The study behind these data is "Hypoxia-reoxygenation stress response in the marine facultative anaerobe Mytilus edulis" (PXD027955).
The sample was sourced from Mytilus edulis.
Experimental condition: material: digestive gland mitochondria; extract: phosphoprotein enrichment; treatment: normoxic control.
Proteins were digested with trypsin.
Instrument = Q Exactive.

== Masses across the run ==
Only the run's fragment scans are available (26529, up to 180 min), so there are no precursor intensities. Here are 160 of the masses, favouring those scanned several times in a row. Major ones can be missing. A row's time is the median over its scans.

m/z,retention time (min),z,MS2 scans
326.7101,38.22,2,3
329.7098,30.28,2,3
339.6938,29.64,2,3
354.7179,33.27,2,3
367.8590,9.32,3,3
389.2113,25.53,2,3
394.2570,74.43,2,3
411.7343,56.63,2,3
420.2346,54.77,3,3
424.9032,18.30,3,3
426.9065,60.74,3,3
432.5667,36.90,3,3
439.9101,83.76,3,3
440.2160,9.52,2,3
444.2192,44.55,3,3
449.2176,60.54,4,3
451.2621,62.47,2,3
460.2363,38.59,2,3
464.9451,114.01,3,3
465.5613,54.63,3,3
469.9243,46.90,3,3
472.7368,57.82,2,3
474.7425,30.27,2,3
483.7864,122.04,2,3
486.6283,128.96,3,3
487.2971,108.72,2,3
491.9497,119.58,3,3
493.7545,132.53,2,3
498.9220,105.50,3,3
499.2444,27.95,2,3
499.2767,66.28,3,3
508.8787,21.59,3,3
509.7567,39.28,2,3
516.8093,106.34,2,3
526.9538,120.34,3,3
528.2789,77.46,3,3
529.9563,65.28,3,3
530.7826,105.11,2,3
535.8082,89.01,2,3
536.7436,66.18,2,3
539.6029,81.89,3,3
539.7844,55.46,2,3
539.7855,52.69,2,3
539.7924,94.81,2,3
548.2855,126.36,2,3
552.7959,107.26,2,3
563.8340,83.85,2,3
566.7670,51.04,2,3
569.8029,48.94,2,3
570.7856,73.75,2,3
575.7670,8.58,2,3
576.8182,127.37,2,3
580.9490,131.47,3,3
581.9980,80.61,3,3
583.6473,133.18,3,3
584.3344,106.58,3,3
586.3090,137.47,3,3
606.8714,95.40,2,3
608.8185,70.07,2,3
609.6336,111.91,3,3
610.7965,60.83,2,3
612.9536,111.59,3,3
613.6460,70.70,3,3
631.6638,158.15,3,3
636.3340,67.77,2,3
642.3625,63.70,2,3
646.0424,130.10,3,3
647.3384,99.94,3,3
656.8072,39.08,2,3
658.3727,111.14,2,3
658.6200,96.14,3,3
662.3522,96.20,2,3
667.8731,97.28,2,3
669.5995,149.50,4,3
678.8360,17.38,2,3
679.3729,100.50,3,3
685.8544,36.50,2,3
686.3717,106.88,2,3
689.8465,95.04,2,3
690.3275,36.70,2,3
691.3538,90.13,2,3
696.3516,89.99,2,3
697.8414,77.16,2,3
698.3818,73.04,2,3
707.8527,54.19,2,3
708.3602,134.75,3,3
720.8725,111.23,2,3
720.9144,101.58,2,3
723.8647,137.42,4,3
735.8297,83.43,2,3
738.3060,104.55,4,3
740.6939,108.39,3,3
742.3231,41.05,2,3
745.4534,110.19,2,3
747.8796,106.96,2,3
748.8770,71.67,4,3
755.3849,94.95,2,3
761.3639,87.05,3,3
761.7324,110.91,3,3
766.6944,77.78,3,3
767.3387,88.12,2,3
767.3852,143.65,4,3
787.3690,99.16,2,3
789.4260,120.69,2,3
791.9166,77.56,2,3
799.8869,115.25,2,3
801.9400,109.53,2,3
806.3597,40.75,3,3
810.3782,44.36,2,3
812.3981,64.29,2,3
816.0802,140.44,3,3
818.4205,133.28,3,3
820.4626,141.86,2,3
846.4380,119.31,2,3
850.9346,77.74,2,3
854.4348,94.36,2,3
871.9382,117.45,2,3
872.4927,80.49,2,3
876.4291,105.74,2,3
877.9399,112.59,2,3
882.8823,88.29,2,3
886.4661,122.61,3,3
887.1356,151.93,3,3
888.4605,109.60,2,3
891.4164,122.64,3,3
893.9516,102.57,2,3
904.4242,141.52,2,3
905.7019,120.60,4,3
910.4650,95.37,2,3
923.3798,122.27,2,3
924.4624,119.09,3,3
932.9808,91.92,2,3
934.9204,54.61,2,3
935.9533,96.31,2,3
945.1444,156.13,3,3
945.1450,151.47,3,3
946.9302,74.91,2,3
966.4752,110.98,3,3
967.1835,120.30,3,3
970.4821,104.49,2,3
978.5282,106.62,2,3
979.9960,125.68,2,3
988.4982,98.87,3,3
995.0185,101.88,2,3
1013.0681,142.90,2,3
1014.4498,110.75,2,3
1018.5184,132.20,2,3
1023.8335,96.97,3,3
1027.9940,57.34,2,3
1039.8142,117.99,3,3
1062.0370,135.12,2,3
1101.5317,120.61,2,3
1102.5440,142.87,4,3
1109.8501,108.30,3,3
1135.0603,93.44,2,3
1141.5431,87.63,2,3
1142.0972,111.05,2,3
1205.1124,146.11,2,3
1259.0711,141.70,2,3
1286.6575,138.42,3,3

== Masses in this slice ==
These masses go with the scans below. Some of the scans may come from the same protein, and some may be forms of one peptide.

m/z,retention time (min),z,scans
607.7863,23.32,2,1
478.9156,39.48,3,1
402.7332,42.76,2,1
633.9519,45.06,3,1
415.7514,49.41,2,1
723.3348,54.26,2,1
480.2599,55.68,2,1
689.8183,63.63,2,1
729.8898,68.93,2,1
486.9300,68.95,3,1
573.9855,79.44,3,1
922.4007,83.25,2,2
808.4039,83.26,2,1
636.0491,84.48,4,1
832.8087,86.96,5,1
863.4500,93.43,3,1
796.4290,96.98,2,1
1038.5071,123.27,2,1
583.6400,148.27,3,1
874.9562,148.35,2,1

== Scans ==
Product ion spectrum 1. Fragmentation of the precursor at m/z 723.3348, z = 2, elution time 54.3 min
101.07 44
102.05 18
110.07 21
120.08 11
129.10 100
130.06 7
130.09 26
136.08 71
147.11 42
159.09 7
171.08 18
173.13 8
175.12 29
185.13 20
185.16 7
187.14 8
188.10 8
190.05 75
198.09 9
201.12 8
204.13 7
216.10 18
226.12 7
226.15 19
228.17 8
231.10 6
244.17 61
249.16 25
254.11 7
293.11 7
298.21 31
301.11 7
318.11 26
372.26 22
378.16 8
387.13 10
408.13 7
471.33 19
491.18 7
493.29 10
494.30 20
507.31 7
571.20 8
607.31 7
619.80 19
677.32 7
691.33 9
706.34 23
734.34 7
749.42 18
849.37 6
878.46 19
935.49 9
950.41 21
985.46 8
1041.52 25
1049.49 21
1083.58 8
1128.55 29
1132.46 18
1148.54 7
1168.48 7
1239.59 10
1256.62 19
Ions assigned:
147.11  y1 +K
244.17  y2 +P
372.26  y3 +K
471.33  y4 +V
749.42  y6 +YD
878.46  y7 +E
1041.52  y8 +Y
1128.55  y9 +S
1256.62  y10 +Q
190.05  b1 +(ac)-M(ox)
318.11  b2 +Q
129.10  y1-H2O
130.09  y1-NH3
226.15  y2-H2O
1239.59  y10-NH3
619.80  y10-H2O^2
254.11  b2-CH4SO
387.13  b3-H2O
691.33  parent-CH4SO^2
188.10  internal-QS-CO
198.09  internal-QS-H2O
216.10  internal-QS
228.17  internal-VK
293.11  internal-YE
378.16  internal-YDV
571.20  internal-YEYD
101.07  Imm-Q
102.05  Imm-E
136.08  Imm-Y
Leading candidate: (ac)-M(ox)QSYEYDVKPK, 0.99
Source protein: MGAM (MEDL_63474, A0A8S3V2B5)

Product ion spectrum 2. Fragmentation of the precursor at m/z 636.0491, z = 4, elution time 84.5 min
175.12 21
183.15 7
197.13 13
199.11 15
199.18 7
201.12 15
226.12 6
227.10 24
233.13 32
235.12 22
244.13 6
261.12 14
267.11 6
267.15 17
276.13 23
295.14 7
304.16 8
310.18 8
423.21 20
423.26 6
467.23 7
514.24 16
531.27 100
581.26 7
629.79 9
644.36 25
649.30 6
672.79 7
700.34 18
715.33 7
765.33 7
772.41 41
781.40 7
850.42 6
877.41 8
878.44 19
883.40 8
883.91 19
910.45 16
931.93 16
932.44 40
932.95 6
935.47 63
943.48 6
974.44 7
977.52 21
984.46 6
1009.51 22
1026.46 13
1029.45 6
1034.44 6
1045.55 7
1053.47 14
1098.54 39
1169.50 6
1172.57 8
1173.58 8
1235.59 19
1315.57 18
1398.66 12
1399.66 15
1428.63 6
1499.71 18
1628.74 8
Ions assigned: none
Leading candidate: unidentified

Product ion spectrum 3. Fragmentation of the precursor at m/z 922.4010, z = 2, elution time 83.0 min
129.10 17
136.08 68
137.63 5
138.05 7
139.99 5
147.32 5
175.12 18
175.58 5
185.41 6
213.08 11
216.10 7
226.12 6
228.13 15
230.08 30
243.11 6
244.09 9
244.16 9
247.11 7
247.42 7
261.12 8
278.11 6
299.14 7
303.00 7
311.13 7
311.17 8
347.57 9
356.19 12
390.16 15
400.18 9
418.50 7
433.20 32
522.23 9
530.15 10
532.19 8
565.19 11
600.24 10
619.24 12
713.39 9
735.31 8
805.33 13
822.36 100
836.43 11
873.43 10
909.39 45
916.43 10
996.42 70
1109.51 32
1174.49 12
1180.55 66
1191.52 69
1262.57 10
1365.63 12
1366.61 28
Ions assigned:
433.20  y4
822.36  y7 +PYE
909.39  y8 +S
996.42  y9 +S
1109.51  y10 +I
1180.55  y11 +A
565.19  b5
735.31  b7 +VA
129.10  y1-H2O
805.33  y7-NH3
1262.57  y12-NH3
230.08  internal-ND
261.12  internal-PY
278.11  internal-YN
390.16  internal-PYE
400.18  internal-NDVA
619.24  internal-PYEDN
136.08  Imm-Y
Leading candidate: DGYNDVAISSPYEDNGK, 0.90
Source protein: Integrin alpha second immunoglobulin-like domain-containing protein (MEDL_62711, A0A8S3UYC4)

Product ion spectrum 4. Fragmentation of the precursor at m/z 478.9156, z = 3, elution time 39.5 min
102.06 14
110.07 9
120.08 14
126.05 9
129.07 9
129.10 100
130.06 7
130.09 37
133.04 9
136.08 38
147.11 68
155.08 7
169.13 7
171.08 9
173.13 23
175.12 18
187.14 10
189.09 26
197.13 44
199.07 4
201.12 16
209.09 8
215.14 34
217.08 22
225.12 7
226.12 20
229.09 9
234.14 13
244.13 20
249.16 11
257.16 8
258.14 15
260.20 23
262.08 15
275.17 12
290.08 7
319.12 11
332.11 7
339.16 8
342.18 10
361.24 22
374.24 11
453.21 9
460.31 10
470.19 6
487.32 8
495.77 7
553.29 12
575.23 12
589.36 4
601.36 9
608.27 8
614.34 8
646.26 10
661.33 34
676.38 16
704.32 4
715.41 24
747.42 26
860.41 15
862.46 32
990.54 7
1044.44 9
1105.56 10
Ions assigned:
147.11  y1 +K
260.20  y2 +I
361.24  y3 +T
460.31  y4 +V
589.36  y5 +E
676.38  y6 +S
747.42  y7 +A
990.54  y9 +KD
495.77  y9^2
1105.56  y10 +D
553.29  y10^2
661.33  y12^2 +SE
201.12  b2 +IS
129.10  y1-H2O
130.09  y1-NH3
173.13  a2
332.11  internal-SED
102.06  Imm-E
Leading candidate: ISEDKDASEVTIK, 0.99
Source protein: Hepatocyte growth factor receptor (MEDL_1022, A0A8S3PRS7)

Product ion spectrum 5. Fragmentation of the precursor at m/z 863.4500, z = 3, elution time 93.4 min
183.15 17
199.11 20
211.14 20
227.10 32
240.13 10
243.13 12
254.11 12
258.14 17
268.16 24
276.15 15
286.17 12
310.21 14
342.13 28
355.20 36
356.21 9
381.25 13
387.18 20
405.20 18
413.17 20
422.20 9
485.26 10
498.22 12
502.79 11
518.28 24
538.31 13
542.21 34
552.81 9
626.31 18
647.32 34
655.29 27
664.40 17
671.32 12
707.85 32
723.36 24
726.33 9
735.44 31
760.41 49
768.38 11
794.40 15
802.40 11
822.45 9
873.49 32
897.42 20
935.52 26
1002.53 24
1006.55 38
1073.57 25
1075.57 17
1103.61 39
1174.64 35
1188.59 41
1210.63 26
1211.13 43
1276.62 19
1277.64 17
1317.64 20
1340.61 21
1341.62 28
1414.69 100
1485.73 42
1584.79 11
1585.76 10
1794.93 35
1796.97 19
Ions assigned:
276.15  y2 +EK
405.20  y3 +E
518.28  y4 +I
647.32  y5 +E
760.41  y6 +I
873.49  y7 +I
1002.53  y8 +E
1073.57  y9 +A
1188.59  y10 +D
1317.64  y11 +E
1414.69  y12 +P
707.85  y12^2
1485.73  y13 +A
1584.79  y14 +V
1794.93  y16 +PL
1210.63  y22^2
794.40  b8
1103.61  b11 +PLV
1174.64  b12 +A
258.14  y2-H2O
387.18  y3-H2O
422.20  b5-H2O
183.15  internal-PL-CO
199.11  internal-PE-CO
211.14  internal-PL
227.10  internal-PE
243.13  internal-EI
268.16  internal-VAP
310.21  internal-PLV
342.13  internal-PED
355.20  internal-PEK
381.25  internal-PLVA
413.17  internal-APED
485.26  internal-EIIE
498.22  internal-PSSPE
542.21  internal-PEDAE
626.31  internal-PSSPEK
655.29  internal-PEDAEI
664.40  internal-PEKPLV
1211.13  y22^2 isotope
Leading candidate: APPSSPEKPLVAPEDAEIIEIEEK, 0.99
Source protein: AQP4 (MEDL_45164, A0A8S3TG22)

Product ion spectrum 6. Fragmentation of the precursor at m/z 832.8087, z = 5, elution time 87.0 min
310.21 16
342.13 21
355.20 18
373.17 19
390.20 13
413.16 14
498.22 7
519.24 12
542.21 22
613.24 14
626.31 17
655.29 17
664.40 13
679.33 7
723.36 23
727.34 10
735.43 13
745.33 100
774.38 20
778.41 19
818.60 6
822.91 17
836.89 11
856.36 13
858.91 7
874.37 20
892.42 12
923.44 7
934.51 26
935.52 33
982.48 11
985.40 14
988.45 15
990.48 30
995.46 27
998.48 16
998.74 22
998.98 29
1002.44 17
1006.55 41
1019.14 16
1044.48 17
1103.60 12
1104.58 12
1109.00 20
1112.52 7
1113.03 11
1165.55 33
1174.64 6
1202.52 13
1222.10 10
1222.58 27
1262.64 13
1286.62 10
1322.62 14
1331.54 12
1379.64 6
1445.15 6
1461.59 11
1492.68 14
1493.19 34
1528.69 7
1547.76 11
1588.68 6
Ions assigned:
390.20  y3 +NEK
519.24  y4 +E
745.33  y6 +PE
373.17  y6^2
874.37  y7 +E
1002.44  y8 +Q
1202.52  y10 +AE
1331.54  y11 +E
1588.68  y13 +KE
858.91  y14^2 +K
923.44  y15^2 +E
1044.48  y17^2 +IE
1109.00  y18^2 +E
1165.55  y19^2 +I
1222.10  y20^2 +I
1286.62  y21^2 +E
1379.64  y23^2 +DA
1492.68  y25^2 +PE
995.46  y25^3
1019.14  y26^3 +A
1103.60  b11
1174.64  b12 +A
727.34  y6-H2O
856.36  y7-H2O
985.40  y8-NH3
310.21  internal-PLV
342.13  internal-PED
355.20  internal-PEK
413.16  internal-APED
498.22  internal-PSSPE
542.21  internal-PEDAE
655.29  internal-PEDAEI
664.40  internal-PEKPLV
1493.19  y25^2 isotope
Leading candidate: APPSSPEKPLVAPEDAEIIEIEEKKEEAEQEPEENEK selected as M+2, 0.99
Source protein: AQP4 (MEDL_45164, A0A8S3TG22)

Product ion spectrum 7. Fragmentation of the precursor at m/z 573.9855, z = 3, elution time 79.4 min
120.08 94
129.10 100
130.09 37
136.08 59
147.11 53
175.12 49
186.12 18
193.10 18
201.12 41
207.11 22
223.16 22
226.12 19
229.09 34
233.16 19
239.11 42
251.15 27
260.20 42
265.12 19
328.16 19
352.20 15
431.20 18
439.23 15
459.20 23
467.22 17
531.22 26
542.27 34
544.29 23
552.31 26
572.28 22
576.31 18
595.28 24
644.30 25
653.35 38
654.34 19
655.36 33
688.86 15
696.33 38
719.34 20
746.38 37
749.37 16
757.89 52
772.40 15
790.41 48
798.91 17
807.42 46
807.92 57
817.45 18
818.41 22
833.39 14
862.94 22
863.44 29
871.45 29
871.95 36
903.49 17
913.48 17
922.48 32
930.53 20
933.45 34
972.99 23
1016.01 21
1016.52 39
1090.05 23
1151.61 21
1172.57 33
Ions assigned:
147.11  y1 +K
260.20  y2 +I
552.31  y4 +YE
653.35  y5 +T
790.41  y6 +H
903.49  y7 +I
1151.61  y9 +TF
576.31  y9^2
817.45  b7
930.53  b8 +I
129.10  y1-H2O
130.09  y1-NH3
772.40  y6-H2O
226.12  b2-NH3
439.23  b4-NH3
328.16  internal-NNV
352.20  internal-IHT
531.22  internal-HTYE
120.08  Imm-F
136.08  Imm-Y
Leading candidate: KNNVLTFIHTYEIK, 0.99
Source protein: Integrin alpha second immunoglobulin-like domain-containing protein (MEDL_62711, A0A8S3UYC4)

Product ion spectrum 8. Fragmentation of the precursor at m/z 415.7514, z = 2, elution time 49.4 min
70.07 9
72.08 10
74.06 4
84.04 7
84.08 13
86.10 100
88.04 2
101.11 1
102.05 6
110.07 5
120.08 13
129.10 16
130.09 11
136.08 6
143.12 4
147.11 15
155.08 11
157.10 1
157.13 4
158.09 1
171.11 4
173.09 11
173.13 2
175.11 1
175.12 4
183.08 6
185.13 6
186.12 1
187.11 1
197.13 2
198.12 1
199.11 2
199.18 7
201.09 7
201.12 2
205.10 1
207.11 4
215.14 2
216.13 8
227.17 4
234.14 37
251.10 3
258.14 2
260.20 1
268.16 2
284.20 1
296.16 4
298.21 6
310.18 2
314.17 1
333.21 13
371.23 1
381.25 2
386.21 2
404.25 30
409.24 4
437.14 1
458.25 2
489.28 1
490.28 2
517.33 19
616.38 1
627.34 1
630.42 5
Ions assigned:
147.11  y1 +K
234.14  y2 +S
333.21  y3 +V
404.25  y4 +A
517.33  y5 +L
630.42  y6 +L
201.09  b2 +EA
314.17  b3 +L
129.10  y1-H2O
130.09  y1-NH3
216.13  y2-H2O
183.08  b2-H2O
296.16  b3-H2O
409.24  b4-H2O
102.05  a1
173.09  a2
143.12  internal-AV-CO
157.13  internal-AL-CO
171.11  internal-AV
185.13  internal-AL
187.11  internal-VS
199.18  internal-LL-CO
227.17  internal-LL
258.14  internal-AVS
284.20  internal-LAV
298.21  internal-ALL
371.23  internal-LAVS
72.08  Imm-V
84.04  Imm-E-H2O
84.08  Imm-K-NH3
86.10  Imm-L/I
101.11  Imm-K
Leading candidate: EALLAVSK, 0.99
Source protein: CAB39 (MEDL_61251, A0A8S3UV17)

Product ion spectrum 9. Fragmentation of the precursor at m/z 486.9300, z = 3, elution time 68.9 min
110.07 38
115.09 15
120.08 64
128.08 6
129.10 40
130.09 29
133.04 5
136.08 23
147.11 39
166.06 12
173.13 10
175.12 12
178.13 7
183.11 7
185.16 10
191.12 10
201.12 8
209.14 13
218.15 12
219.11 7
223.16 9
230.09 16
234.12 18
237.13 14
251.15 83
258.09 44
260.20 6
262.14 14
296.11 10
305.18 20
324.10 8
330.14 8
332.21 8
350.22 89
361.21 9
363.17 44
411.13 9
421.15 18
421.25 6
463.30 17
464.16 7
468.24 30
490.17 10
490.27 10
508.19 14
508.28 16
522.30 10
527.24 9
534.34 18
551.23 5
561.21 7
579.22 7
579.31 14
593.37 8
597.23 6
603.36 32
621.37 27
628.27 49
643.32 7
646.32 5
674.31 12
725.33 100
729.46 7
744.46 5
Ions assigned:
147.11  y1 +K
218.15  y2 +A
305.18  y3 +S
468.24  y4 +Y
628.27  y5 +C(cam)
725.33  y6 +P
363.17  y6^2
251.15  b2 +LH
350.22  b3 +V
463.30  b4 +I
534.34  b5 +A
621.37  b6 +S
129.10  y1-H2O
130.09  y1-NH3
201.12  y2-NH3
332.21  b3-H2O
603.36  b6-H2O
223.16  a2
593.37  a6
209.14  internal-HV-CO
230.09  internal-PC(cam)-CO
237.13  internal-HV
258.09  internal-PC(cam)
296.11  internal-C(cam)Y-CO
324.10  internal-C(cam)Y
411.13  internal-C(cam)YS
421.15  internal-PC(cam)Y
421.25  internal-HVIA
508.19  internal-PC(cam)YS
579.22  internal-PC(cam)YSA
110.07  Imm-H
133.04  Imm-C(cam)
136.08  Imm-Y
Leading candidate: LHVIASLPC(cam)YSAK, 0.99
Source protein: Fe-S oxidoreductase (MEDL_30065, A0A8S3SE58)

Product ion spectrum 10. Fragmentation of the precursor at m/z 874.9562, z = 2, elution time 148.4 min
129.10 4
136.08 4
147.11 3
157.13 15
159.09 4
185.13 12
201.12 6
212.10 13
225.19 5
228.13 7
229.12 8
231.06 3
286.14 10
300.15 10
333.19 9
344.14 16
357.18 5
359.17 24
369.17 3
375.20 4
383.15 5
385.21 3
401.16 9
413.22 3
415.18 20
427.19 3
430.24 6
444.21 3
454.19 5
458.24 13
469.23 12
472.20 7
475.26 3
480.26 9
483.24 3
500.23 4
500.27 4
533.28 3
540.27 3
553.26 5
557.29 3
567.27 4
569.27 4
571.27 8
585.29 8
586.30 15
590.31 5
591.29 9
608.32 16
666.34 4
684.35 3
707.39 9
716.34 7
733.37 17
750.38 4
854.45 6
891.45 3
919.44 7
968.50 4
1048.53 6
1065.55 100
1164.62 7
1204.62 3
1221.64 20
Ions assigned:
147.11  y1 +K
333.19  y2 +W
480.26  y3 +F
608.32  y4 +Q
707.39  y5 +V
854.45  y6 +F
968.50  y7 +N
1065.55  y8 +P
533.28  y8^2
1164.62  y9 +V
1221.64  y10 +G
185.13  b2 +AL
300.15  b3 +D
415.18  b4 +D
585.29  b6 +LG
684.35  b7 +V
129.10  y1-H2O
590.31  y4-H2O
591.29  y4-NH3
1048.53  y8-NH3
567.27  b6-H2O
666.34  b7-H2O
157.13  a2
557.29  a6
201.12  internal-LD-CO
212.10  internal-PN
228.13  internal-VQ
229.12  internal-LD
231.06  internal-DD
286.14  internal-DLG
344.14  internal-LDD
359.17  internal-PNF
375.20  internal-FVQ
385.21  internal-DLGV
401.16  internal-DDLG
458.24  internal-VPNF
586.30  internal-PNFVQ
733.37  internal-PNFVQF
159.09  Imm-W
Leading candidate: ALDDLGVPNFVQFWK, 0.99
Source protein: Fe-S oxidoreductase (MEDL_30065, A0A8S3SE58)

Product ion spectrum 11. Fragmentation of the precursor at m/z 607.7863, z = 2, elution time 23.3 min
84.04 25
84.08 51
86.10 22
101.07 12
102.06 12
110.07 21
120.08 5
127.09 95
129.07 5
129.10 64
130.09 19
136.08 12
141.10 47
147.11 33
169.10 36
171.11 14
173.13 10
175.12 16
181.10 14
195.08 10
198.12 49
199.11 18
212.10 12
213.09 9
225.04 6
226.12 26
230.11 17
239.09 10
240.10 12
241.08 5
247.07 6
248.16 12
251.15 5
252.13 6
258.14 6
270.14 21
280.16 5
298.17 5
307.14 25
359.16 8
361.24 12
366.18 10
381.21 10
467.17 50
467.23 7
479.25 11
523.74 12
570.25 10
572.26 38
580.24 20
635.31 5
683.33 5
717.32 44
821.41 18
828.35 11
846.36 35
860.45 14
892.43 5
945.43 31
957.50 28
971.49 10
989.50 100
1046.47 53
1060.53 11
Ions assigned:
147.11  y1 +K
307.14  y2 +C(cam)
467.17  y3 +C(cam)
717.32  y5 +HI
359.16  y5^2
846.36  y6 +E
945.43  y7 +V
1046.47  y8 +T
523.74  y8^2
572.26  y9^2 +P
169.10  b2 +AP
270.14  b3 +T
635.31  b6 +VEH
129.10  y1-H2O
130.09  y1-NH3
828.35  y6-H2O
252.13  b3-H2O
141.10  a2
280.16  internal-PTV-H2O
298.17  internal-PTV
366.18  internal-VEH
467.23  internal-TVEH
84.04  Imm-E-H2O
84.08  Imm-K-NH3
86.10  Imm-L/I
102.06  Imm-E
110.07  Imm-H
Leading candidate: APTVEHIC(cam)C(cam)K, 0.99
Source protein: CAB39 (MEDL_61251, A0A8S3UV17)

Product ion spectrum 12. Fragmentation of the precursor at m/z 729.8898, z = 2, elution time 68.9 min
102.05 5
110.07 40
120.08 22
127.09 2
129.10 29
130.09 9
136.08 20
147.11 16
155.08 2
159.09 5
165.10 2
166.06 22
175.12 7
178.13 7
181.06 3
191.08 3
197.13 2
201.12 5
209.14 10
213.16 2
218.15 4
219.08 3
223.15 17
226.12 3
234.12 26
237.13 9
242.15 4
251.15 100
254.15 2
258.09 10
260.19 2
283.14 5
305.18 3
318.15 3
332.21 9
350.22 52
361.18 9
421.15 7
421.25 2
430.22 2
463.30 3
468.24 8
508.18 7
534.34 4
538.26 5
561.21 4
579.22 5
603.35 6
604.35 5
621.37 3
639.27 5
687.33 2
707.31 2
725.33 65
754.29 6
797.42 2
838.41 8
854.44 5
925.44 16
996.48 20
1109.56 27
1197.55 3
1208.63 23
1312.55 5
Same neutral mass as scan 9, at another charge and at about the same time. The peaks in common include scan 9's b4, b5, b6, y1, y2, y3, y4 and y6.
Ions assigned:
147.11  y1 +K
218.15  y2 +A
305.18  y3 +S
468.24  y4 +Y
725.33  y6 +PC(cam)
838.41  y7 +L
925.44  y8 +S
996.48  y9 +A
1109.56  y10 +I
1208.63  y11 +V
251.15  b2 +LH
350.22  b3 +V
463.30  b4 +I
534.34  b5 +A
621.37  b6 +S
129.10  y1-H2O
130.09  y1-NH3
201.12  y2-NH3
707.31  y6-H2O
332.21  b3-H2O
603.35  b6-H2O
223.15  a2
209.14  internal-HV-CO
213.16  internal-VI
237.13  internal-HV
258.09  internal-PC(cam)
421.15  internal-PC(cam)Y
508.18  internal-PC(cam)YS
579.22  internal-PC(cam)YSA
110.07  Imm-H
136.08  Imm-Y
Leading candidate: LHVIASLPC(cam)YSAK, 0.99
Source protein: Fe-S oxidoreductase (MEDL_30065, A0A8S3SE58)

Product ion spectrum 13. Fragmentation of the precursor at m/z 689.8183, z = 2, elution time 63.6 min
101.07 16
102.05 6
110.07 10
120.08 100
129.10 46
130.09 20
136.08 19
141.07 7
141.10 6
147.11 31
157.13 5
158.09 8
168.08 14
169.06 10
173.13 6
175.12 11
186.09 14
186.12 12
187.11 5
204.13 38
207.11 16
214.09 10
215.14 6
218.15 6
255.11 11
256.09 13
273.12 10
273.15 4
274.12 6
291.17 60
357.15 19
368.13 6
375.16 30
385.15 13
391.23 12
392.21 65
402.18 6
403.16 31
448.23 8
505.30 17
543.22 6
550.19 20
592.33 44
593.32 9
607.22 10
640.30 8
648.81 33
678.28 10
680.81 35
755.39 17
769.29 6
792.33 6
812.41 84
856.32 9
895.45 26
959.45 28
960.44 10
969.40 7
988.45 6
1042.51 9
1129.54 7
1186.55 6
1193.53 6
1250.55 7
Ions assigned:
147.11  y1 +K
204.13  y2 +G
291.17  y3 +S
392.21  y4 +T
505.30  y5 +I
592.33  y6 +S
755.39  y7 +Y
812.41  y8 +G
959.45  y9 +M(ox)
186.09  b2 +QG
273.12  b3 +S
129.10  y1-H2O
130.09  y1-NH3
186.12  y2-H2O
187.11  y2-NH3
273.15  y3-H2O
895.45  y9-CH4SO
168.08  b2-H2O
169.06  b2-NH3
255.11  b3-H2O
256.09  b3-NH3
402.18  b4-H2O
403.16  b4-NH3
550.19  b5-NH3
607.22  b6-NH3
769.29  b7-H2O
856.32  b8-H2O
969.40  b9-H2O
101.07  a1
158.09  a2
680.81  parent-H2O^2
215.14  internal-IT
368.13  internal-M(ox)GY
120.08  Imm-F
136.08  Imm-Y
Leading candidate: QGSFM(ox)GYSITSGK, 0.99
Source protein: Integrin alpha second immunoglobulin-like domain-containing protein (MEDL_62711, A0A8S3UYC4)

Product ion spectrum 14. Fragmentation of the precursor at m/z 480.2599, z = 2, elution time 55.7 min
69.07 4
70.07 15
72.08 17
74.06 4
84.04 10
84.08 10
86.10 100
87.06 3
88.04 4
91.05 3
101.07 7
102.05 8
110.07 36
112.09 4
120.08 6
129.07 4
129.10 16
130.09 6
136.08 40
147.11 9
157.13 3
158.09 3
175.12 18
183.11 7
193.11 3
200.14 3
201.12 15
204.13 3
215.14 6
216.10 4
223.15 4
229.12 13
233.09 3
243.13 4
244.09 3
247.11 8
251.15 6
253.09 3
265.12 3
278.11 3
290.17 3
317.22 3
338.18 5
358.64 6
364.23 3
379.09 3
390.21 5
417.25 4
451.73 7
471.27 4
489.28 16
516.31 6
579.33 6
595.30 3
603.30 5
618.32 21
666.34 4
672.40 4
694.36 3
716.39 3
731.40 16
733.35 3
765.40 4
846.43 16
Ions assigned:
175.12  y1 +R
390.21  y3 +QS
489.28  y4 +V
618.32  y5 +E
731.40  y6 +I
846.43  y7 +D
229.12  b2 +ID
158.09  y1-NH3
471.27  y4-H2O
201.12  a2
215.14  internal-IE-CO
216.10  internal-QS
243.13  internal-IE
72.08  Imm-V
84.04  Imm-E-H2O
86.10  Imm-L/I
88.04  Imm-D
101.07  Imm-Q
102.05  Imm-E
112.09  Imm-R-NH3
Leading candidate: IDIEVQSR, 0.99
Source protein: Uncharacterized protein (MEDL_9578, A0A8S3QH57)

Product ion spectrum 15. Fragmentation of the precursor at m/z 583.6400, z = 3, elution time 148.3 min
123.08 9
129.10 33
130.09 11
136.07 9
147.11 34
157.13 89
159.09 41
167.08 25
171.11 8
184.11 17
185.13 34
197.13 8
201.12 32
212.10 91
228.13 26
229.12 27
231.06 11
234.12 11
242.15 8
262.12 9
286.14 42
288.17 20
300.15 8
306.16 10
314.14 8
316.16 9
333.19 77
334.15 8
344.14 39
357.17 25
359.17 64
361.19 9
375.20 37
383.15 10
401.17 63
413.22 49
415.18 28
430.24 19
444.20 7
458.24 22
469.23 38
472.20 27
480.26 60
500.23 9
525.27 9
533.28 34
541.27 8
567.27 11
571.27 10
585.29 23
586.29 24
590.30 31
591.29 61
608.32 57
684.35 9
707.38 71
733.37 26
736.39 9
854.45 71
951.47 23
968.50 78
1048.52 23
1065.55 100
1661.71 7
The same neutral mass as scan 10, in a different charge state and at about the same time. Recurring here: scan 10's y2, y3, y4, y5, y6, y7, y8 and y8^2.
Ions assigned:
147.11  y1 +K
333.19  y2 +W
480.26  y3 +F
608.32  y4 +Q
707.38  y5 +V
854.45  y6 +F
968.50  y7 +N
1065.55  y8 +P
533.28  y8^2
185.13  b2 +AL
300.15  b3 +D
415.18  b4 +D
585.29  b6 +LG
684.35  b7 +V
129.10  y1-H2O
130.09  y1-NH3
316.16  y2-NH3
590.30  y4-H2O
591.29  y4-NH3
951.47  y7-NH3
1048.52  y8-NH3
567.27  b6-H2O
157.13  a2
171.11  internal-LG
184.11  internal-PN-CO
197.13  internal-VP
201.12  internal-LD-CO
212.10  internal-PN
228.13  internal-VQ
229.12  internal-LD
231.06  internal-DD
234.12  internal-NF-CO
262.12  internal-NF
286.14  internal-DLG
306.16  internal-FW-CO
334.15  internal-FW
344.14  internal-LDD
359.17  internal-PNF
361.19  internal-NFV
375.20  internal-FVQ
401.17  internal-DDLG
458.24  internal-VPNF
586.29  internal-PNFVQ
733.37  internal-PNFVQF
159.09  Imm-W
Leading candidate: ALDDLGVPNFVQFWK, 0.99
Source protein: Fe-S oxidoreductase (MEDL_30065, A0A8S3SE58)

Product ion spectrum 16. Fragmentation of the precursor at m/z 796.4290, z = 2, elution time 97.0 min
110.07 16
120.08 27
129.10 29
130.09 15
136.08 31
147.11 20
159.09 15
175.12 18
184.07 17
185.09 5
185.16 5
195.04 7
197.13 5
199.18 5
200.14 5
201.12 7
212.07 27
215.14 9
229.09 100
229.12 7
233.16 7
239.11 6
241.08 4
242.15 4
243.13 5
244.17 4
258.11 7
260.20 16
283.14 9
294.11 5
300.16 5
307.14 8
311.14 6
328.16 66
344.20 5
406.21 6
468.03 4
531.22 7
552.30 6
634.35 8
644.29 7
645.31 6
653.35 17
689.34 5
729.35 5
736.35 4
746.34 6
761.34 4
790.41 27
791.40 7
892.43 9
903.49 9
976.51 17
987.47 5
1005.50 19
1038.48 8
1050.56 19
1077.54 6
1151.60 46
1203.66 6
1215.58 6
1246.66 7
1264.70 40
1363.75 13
Compared with scan 7, the neutral mass is about 128.09 Da lighter. Recurring here: that scan's y1, y2, y4, y5, y6, y7 and y9.
Ions assigned:
147.11  y1 +K
260.20  y2 +I
552.30  y4 +YE
653.35  y5 +T
790.41  y6 +H
903.49  y7 +I
1050.56  y8 +F
1151.60  y9 +T
1264.70  y10 +L
1363.75  y11 +V
229.09  b2 +NN
328.16  b3 +V
129.10  y1-H2O
130.09  y1-NH3
212.07  b2-NH3
311.14  b3-NH3
300.16  a3
197.13  internal-LT-H2O
215.14  internal-LT
239.11  internal-HT
243.13  internal-EI
531.22  internal-HTYE
110.07  Imm-H
120.08  Imm-F
136.08  Imm-Y
Leading candidate: NNVLTFIHTYEIK, 0.99
Source protein: Integrin alpha second immunoglobulin-like domain-containing protein (MEDL_62711, A0A8S3UYC4)

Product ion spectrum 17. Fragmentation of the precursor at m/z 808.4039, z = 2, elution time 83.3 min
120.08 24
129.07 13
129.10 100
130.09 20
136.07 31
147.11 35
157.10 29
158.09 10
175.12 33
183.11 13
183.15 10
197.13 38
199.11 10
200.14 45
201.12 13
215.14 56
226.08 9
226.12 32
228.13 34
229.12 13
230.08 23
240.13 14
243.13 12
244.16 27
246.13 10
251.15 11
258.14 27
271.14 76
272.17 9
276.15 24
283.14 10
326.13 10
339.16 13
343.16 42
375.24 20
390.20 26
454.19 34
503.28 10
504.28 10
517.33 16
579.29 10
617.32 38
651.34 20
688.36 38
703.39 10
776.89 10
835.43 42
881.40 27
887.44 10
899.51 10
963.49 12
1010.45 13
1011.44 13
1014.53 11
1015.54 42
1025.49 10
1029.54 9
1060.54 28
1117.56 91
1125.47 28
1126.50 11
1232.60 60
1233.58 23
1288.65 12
Ions assigned:
147.11  y1 +K
276.15  y2 +E
390.20  y3 +N
503.28  y4 +L
617.32  y5 +N
688.36  y6 +A
835.43  y7 +F
963.49  y8 +Q
1060.54  y9 +P
1117.56  y10 +G
1232.60  y11 +D
157.10  b2 +GV
271.14  b3 +N
130.09  y1-NH3
258.14  y2-H2O
129.10  a2
200.14  internal-NL-CO
201.12  internal-LD-CO
226.12  internal-PQ
228.13  internal-NL
229.12  internal-LD
283.14  internal-GPQ
343.16  internal-NLD
120.08  Imm-F
Leading candidate: GVNLDGPQFANLNEK, 0.99
Source protein: Ig-like domain-containing protein (MEDL_69170, A0A8S3VJQ7)

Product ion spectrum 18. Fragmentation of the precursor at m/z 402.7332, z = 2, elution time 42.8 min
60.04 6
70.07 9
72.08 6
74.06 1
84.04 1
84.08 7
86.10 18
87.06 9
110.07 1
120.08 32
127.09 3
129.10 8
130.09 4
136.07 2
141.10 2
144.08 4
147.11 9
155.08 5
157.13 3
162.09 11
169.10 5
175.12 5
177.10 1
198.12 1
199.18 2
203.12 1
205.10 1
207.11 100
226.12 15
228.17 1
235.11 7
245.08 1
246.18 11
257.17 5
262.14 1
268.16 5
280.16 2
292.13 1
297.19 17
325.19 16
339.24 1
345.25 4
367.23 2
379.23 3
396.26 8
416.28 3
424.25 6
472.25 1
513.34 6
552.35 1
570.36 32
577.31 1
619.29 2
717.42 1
Ions assigned:
147.11  y1 +K
246.18  y2 +V
345.25  y3 +V
416.28  y4 +A
513.34  y5 +P
257.17  y5^2
570.36  y6 +G
717.42  y7 +F
235.11  b2 +SF
292.13  b3 +G
129.10  y1-H2O
130.09  y1-NH3
228.17  y2-H2O
60.04  a1
207.11  a2
127.09  internal-GP-CO
141.10  internal-PA-CO
155.08  internal-GP
169.10  internal-PA
177.10  internal-FG-CO
205.10  internal-FG
226.12  internal-GPA
268.16  internal-PAV
325.19  internal-GPAV
367.23  internal-PAVV
70.07  Imm-P
72.08  Imm-V
84.08  Imm-K-NH3
120.08  Imm-F
Leading candidate: SFGPAVVK, 0.99
Source protein: AQP4 (MEDL_45164, A0A8S3TG22)

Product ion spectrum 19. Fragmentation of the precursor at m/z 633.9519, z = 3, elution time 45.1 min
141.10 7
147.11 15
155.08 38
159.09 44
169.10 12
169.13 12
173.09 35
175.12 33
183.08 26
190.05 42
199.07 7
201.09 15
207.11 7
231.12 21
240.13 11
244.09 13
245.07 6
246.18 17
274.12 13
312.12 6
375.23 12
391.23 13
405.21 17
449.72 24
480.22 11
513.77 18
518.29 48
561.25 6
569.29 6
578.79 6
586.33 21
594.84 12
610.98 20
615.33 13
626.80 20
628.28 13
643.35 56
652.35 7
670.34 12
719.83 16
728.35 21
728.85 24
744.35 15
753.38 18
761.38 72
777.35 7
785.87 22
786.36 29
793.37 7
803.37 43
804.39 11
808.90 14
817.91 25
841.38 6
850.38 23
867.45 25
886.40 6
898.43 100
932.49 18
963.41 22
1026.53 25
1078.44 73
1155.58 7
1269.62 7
Ions assigned:
175.12  y1 +R
405.21  y3 +TE
518.29  y4 +L
761.38  y6 +QD
898.43  y7 +H
449.72  y7^2
1026.53  y8 +K
513.77  y8^2
1155.58  y9 +E
1269.62  y10 +N
728.35  y11^2 +W
785.87  y12^2 +D
850.38  y13^2 +E
201.09  b2 +EA
744.35  y6-NH3
569.29  y9-H2O^2
626.80  y10-NH3^2
719.83  y11-NH3^2
777.35  y12-NH3^2
841.38  y13-H2O^2
183.08  b2-H2O
312.12  b3-H2O
173.09  a2
628.28  parent-NH3^3
244.09  internal-NE
245.07  internal-ED
159.09  Imm-W
728.85  y11^2 isotope
786.36  y12^2 isotope
Leading candidate: EAEDWNEKHQDLTER, 0.99
Source protein: Uncharacterized protein (MEDL_9578, A0A8S3QH57)

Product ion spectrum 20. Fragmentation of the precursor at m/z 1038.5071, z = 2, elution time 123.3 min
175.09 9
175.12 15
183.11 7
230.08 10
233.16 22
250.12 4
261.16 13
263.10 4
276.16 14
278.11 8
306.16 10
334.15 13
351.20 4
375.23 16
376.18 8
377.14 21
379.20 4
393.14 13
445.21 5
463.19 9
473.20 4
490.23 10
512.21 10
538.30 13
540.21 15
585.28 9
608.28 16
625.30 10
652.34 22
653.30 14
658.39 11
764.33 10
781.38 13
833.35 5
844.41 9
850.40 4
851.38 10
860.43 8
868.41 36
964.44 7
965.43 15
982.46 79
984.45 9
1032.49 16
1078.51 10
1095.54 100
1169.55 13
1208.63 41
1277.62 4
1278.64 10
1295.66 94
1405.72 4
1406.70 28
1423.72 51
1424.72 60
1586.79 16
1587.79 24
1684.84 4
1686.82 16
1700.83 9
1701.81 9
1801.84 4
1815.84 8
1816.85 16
Ions assigned:
175.12  y1 +R
276.16  y2 +T
375.23  y3 +V
538.30  y4 +Y
652.34  y5 +N
781.38  y6 +E
868.41  y7 +S
982.46  y8 +N
1095.54  y9 +L
1208.63  y10 +L
1295.66  y11 +S
1423.72  y12 +Q
1586.79  y13 +Y
1700.83  y14 +N
1815.84  y15 +D
261.16  b2 +IF
376.18  b3 +D
490.23  b4 +N
653.30  b5 +Y
850.40  y7-H2O
965.43  y8-NH3
1078.51  y9-NH3
1278.64  y11-NH3
1405.72  y12-H2O
1406.70  y12-NH3
473.20  b4-NH3
764.33  b6-NH3
964.44  b8-NH3
1277.62  b11-H2O
233.16  a2
625.30  a5
230.08  internal-DN
250.12  internal-NY-CO
263.10  internal-FD
278.11  internal-NY
377.14  internal-FDN
393.14  internal-DNY
540.21  internal-FDNY
1424.72  y12 isotope
1587.79  y13 isotope
1816.85  y15 isotope
Leading candidate: IFDNYQSLLNSENYVTR, 0.99
Source protein: CAB39 (MEDL_61251, A0A8S3UV17)

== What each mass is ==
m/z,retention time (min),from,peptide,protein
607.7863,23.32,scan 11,APTVEHIC(cam)C(cam)K,CAB39 (A0A8S3UV17)
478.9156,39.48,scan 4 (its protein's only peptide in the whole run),ISEDKDASEVTIK,Hepatocyte growth factor receptor (A0A8S3PRS7) (rests on one peptide)
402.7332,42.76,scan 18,SFGPAVVK,AQP4 (A0A8S3TG22)
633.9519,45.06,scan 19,EAEDWNEKHQDLTER,Uncharacterized protein (A0A8S3QH57)
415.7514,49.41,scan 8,EALLAVSK,CAB39 (A0A8S3UV17)
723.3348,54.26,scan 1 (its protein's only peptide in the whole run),(ac)-M(ox)QSYEYDVKPK,MGAM (A0A8S3V2B5) (rests on one peptide)
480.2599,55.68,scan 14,IDIEVQSR,Uncharacterized protein (A0A8S3QH57)
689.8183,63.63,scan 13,QGSFM(ox)GYSITSGK,Integrin alpha second immunoglobulin-like domain-containing protein (A0A8S3UYC4)
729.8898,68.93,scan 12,LHVIASLPC(cam)YSAK,Fe-S oxidoreductase (A0A8S3SE58)
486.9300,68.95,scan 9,LHVIASLPC(cam)YSAK,Fe-S oxidoreductase (A0A8S3SE58)
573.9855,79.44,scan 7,KNNVLTFIHTYEIK,Integrin alpha second immunoglobulin-like domain-containing protein (A0A8S3UYC4)
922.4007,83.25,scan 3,DGYNDVAISSPYEDNGK,Integrin alpha second immunoglobulin-like domain-containing protein (A0A8S3UYC4)
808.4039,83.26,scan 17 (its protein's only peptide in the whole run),GVNLDGPQFANLNEK,Ig-like domain-containing protein (A0A8S3VJQ7) (rests on one peptide)
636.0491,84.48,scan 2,no label,-
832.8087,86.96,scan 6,APPSSPEKPLVAPEDAEIIEIEEKKEEAEQEPEENEK selected as M+2,AQP4 (A0A8S3TG22)
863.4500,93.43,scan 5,APPSSPEKPLVAPEDAEIIEIEEK,AQP4 (A0A8S3TG22)
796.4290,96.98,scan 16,NNVLTFIHTYEIK,Integrin alpha second immunoglobulin-like domain-containing protein (A0A8S3UYC4)
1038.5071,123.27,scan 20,IFDNYQSLLNSENYVTR,CAB39 (A0A8S3UV17)
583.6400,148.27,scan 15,ALDDLGVPNFVQFWK,Fe-S oxidoreductase (A0A8S3SE58)
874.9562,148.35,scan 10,ALDDLGVPNFVQFWK,Fe-S oxidoreductase (A0A8S3SE58)

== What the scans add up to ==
- Scans 3, 7, 13 and 16: 4 peptides of Integrin alpha second immunoglobulin-like domain-containing protein (MEDL_62711, A0A8S3UYC4). These scans cover residues 811-823, 957-973 and 1373-1386 of its 2659 residues.
- Scans 5, 6 and 18: 3 peptides of AQP4 (MEDL_45164, A0A8S3TG22). These scans cover residues 209-216 and 262-298 of its 306 residues.
- Scans 8, 11 and 20: 3 peptides of CAB39 (MEDL_61251, A0A8S3UV17). These scans cover residues 20-27, 113-122 and 209-225 of its 338 residues.
- Scans 9, 10, 12 and 15: 2 peptides of Fe-S oxidoreductase (MEDL_30065, A0A8S3SE58). These scans cover residues 33-47 and 170-182 of its 360 residues.
- Scans 14 and 19: 2 peptides of Uncharacterized protein (MEDL_9578, A0A8S3QH57). These scans cover residues 76-90 and 172-179 of its 501 residues.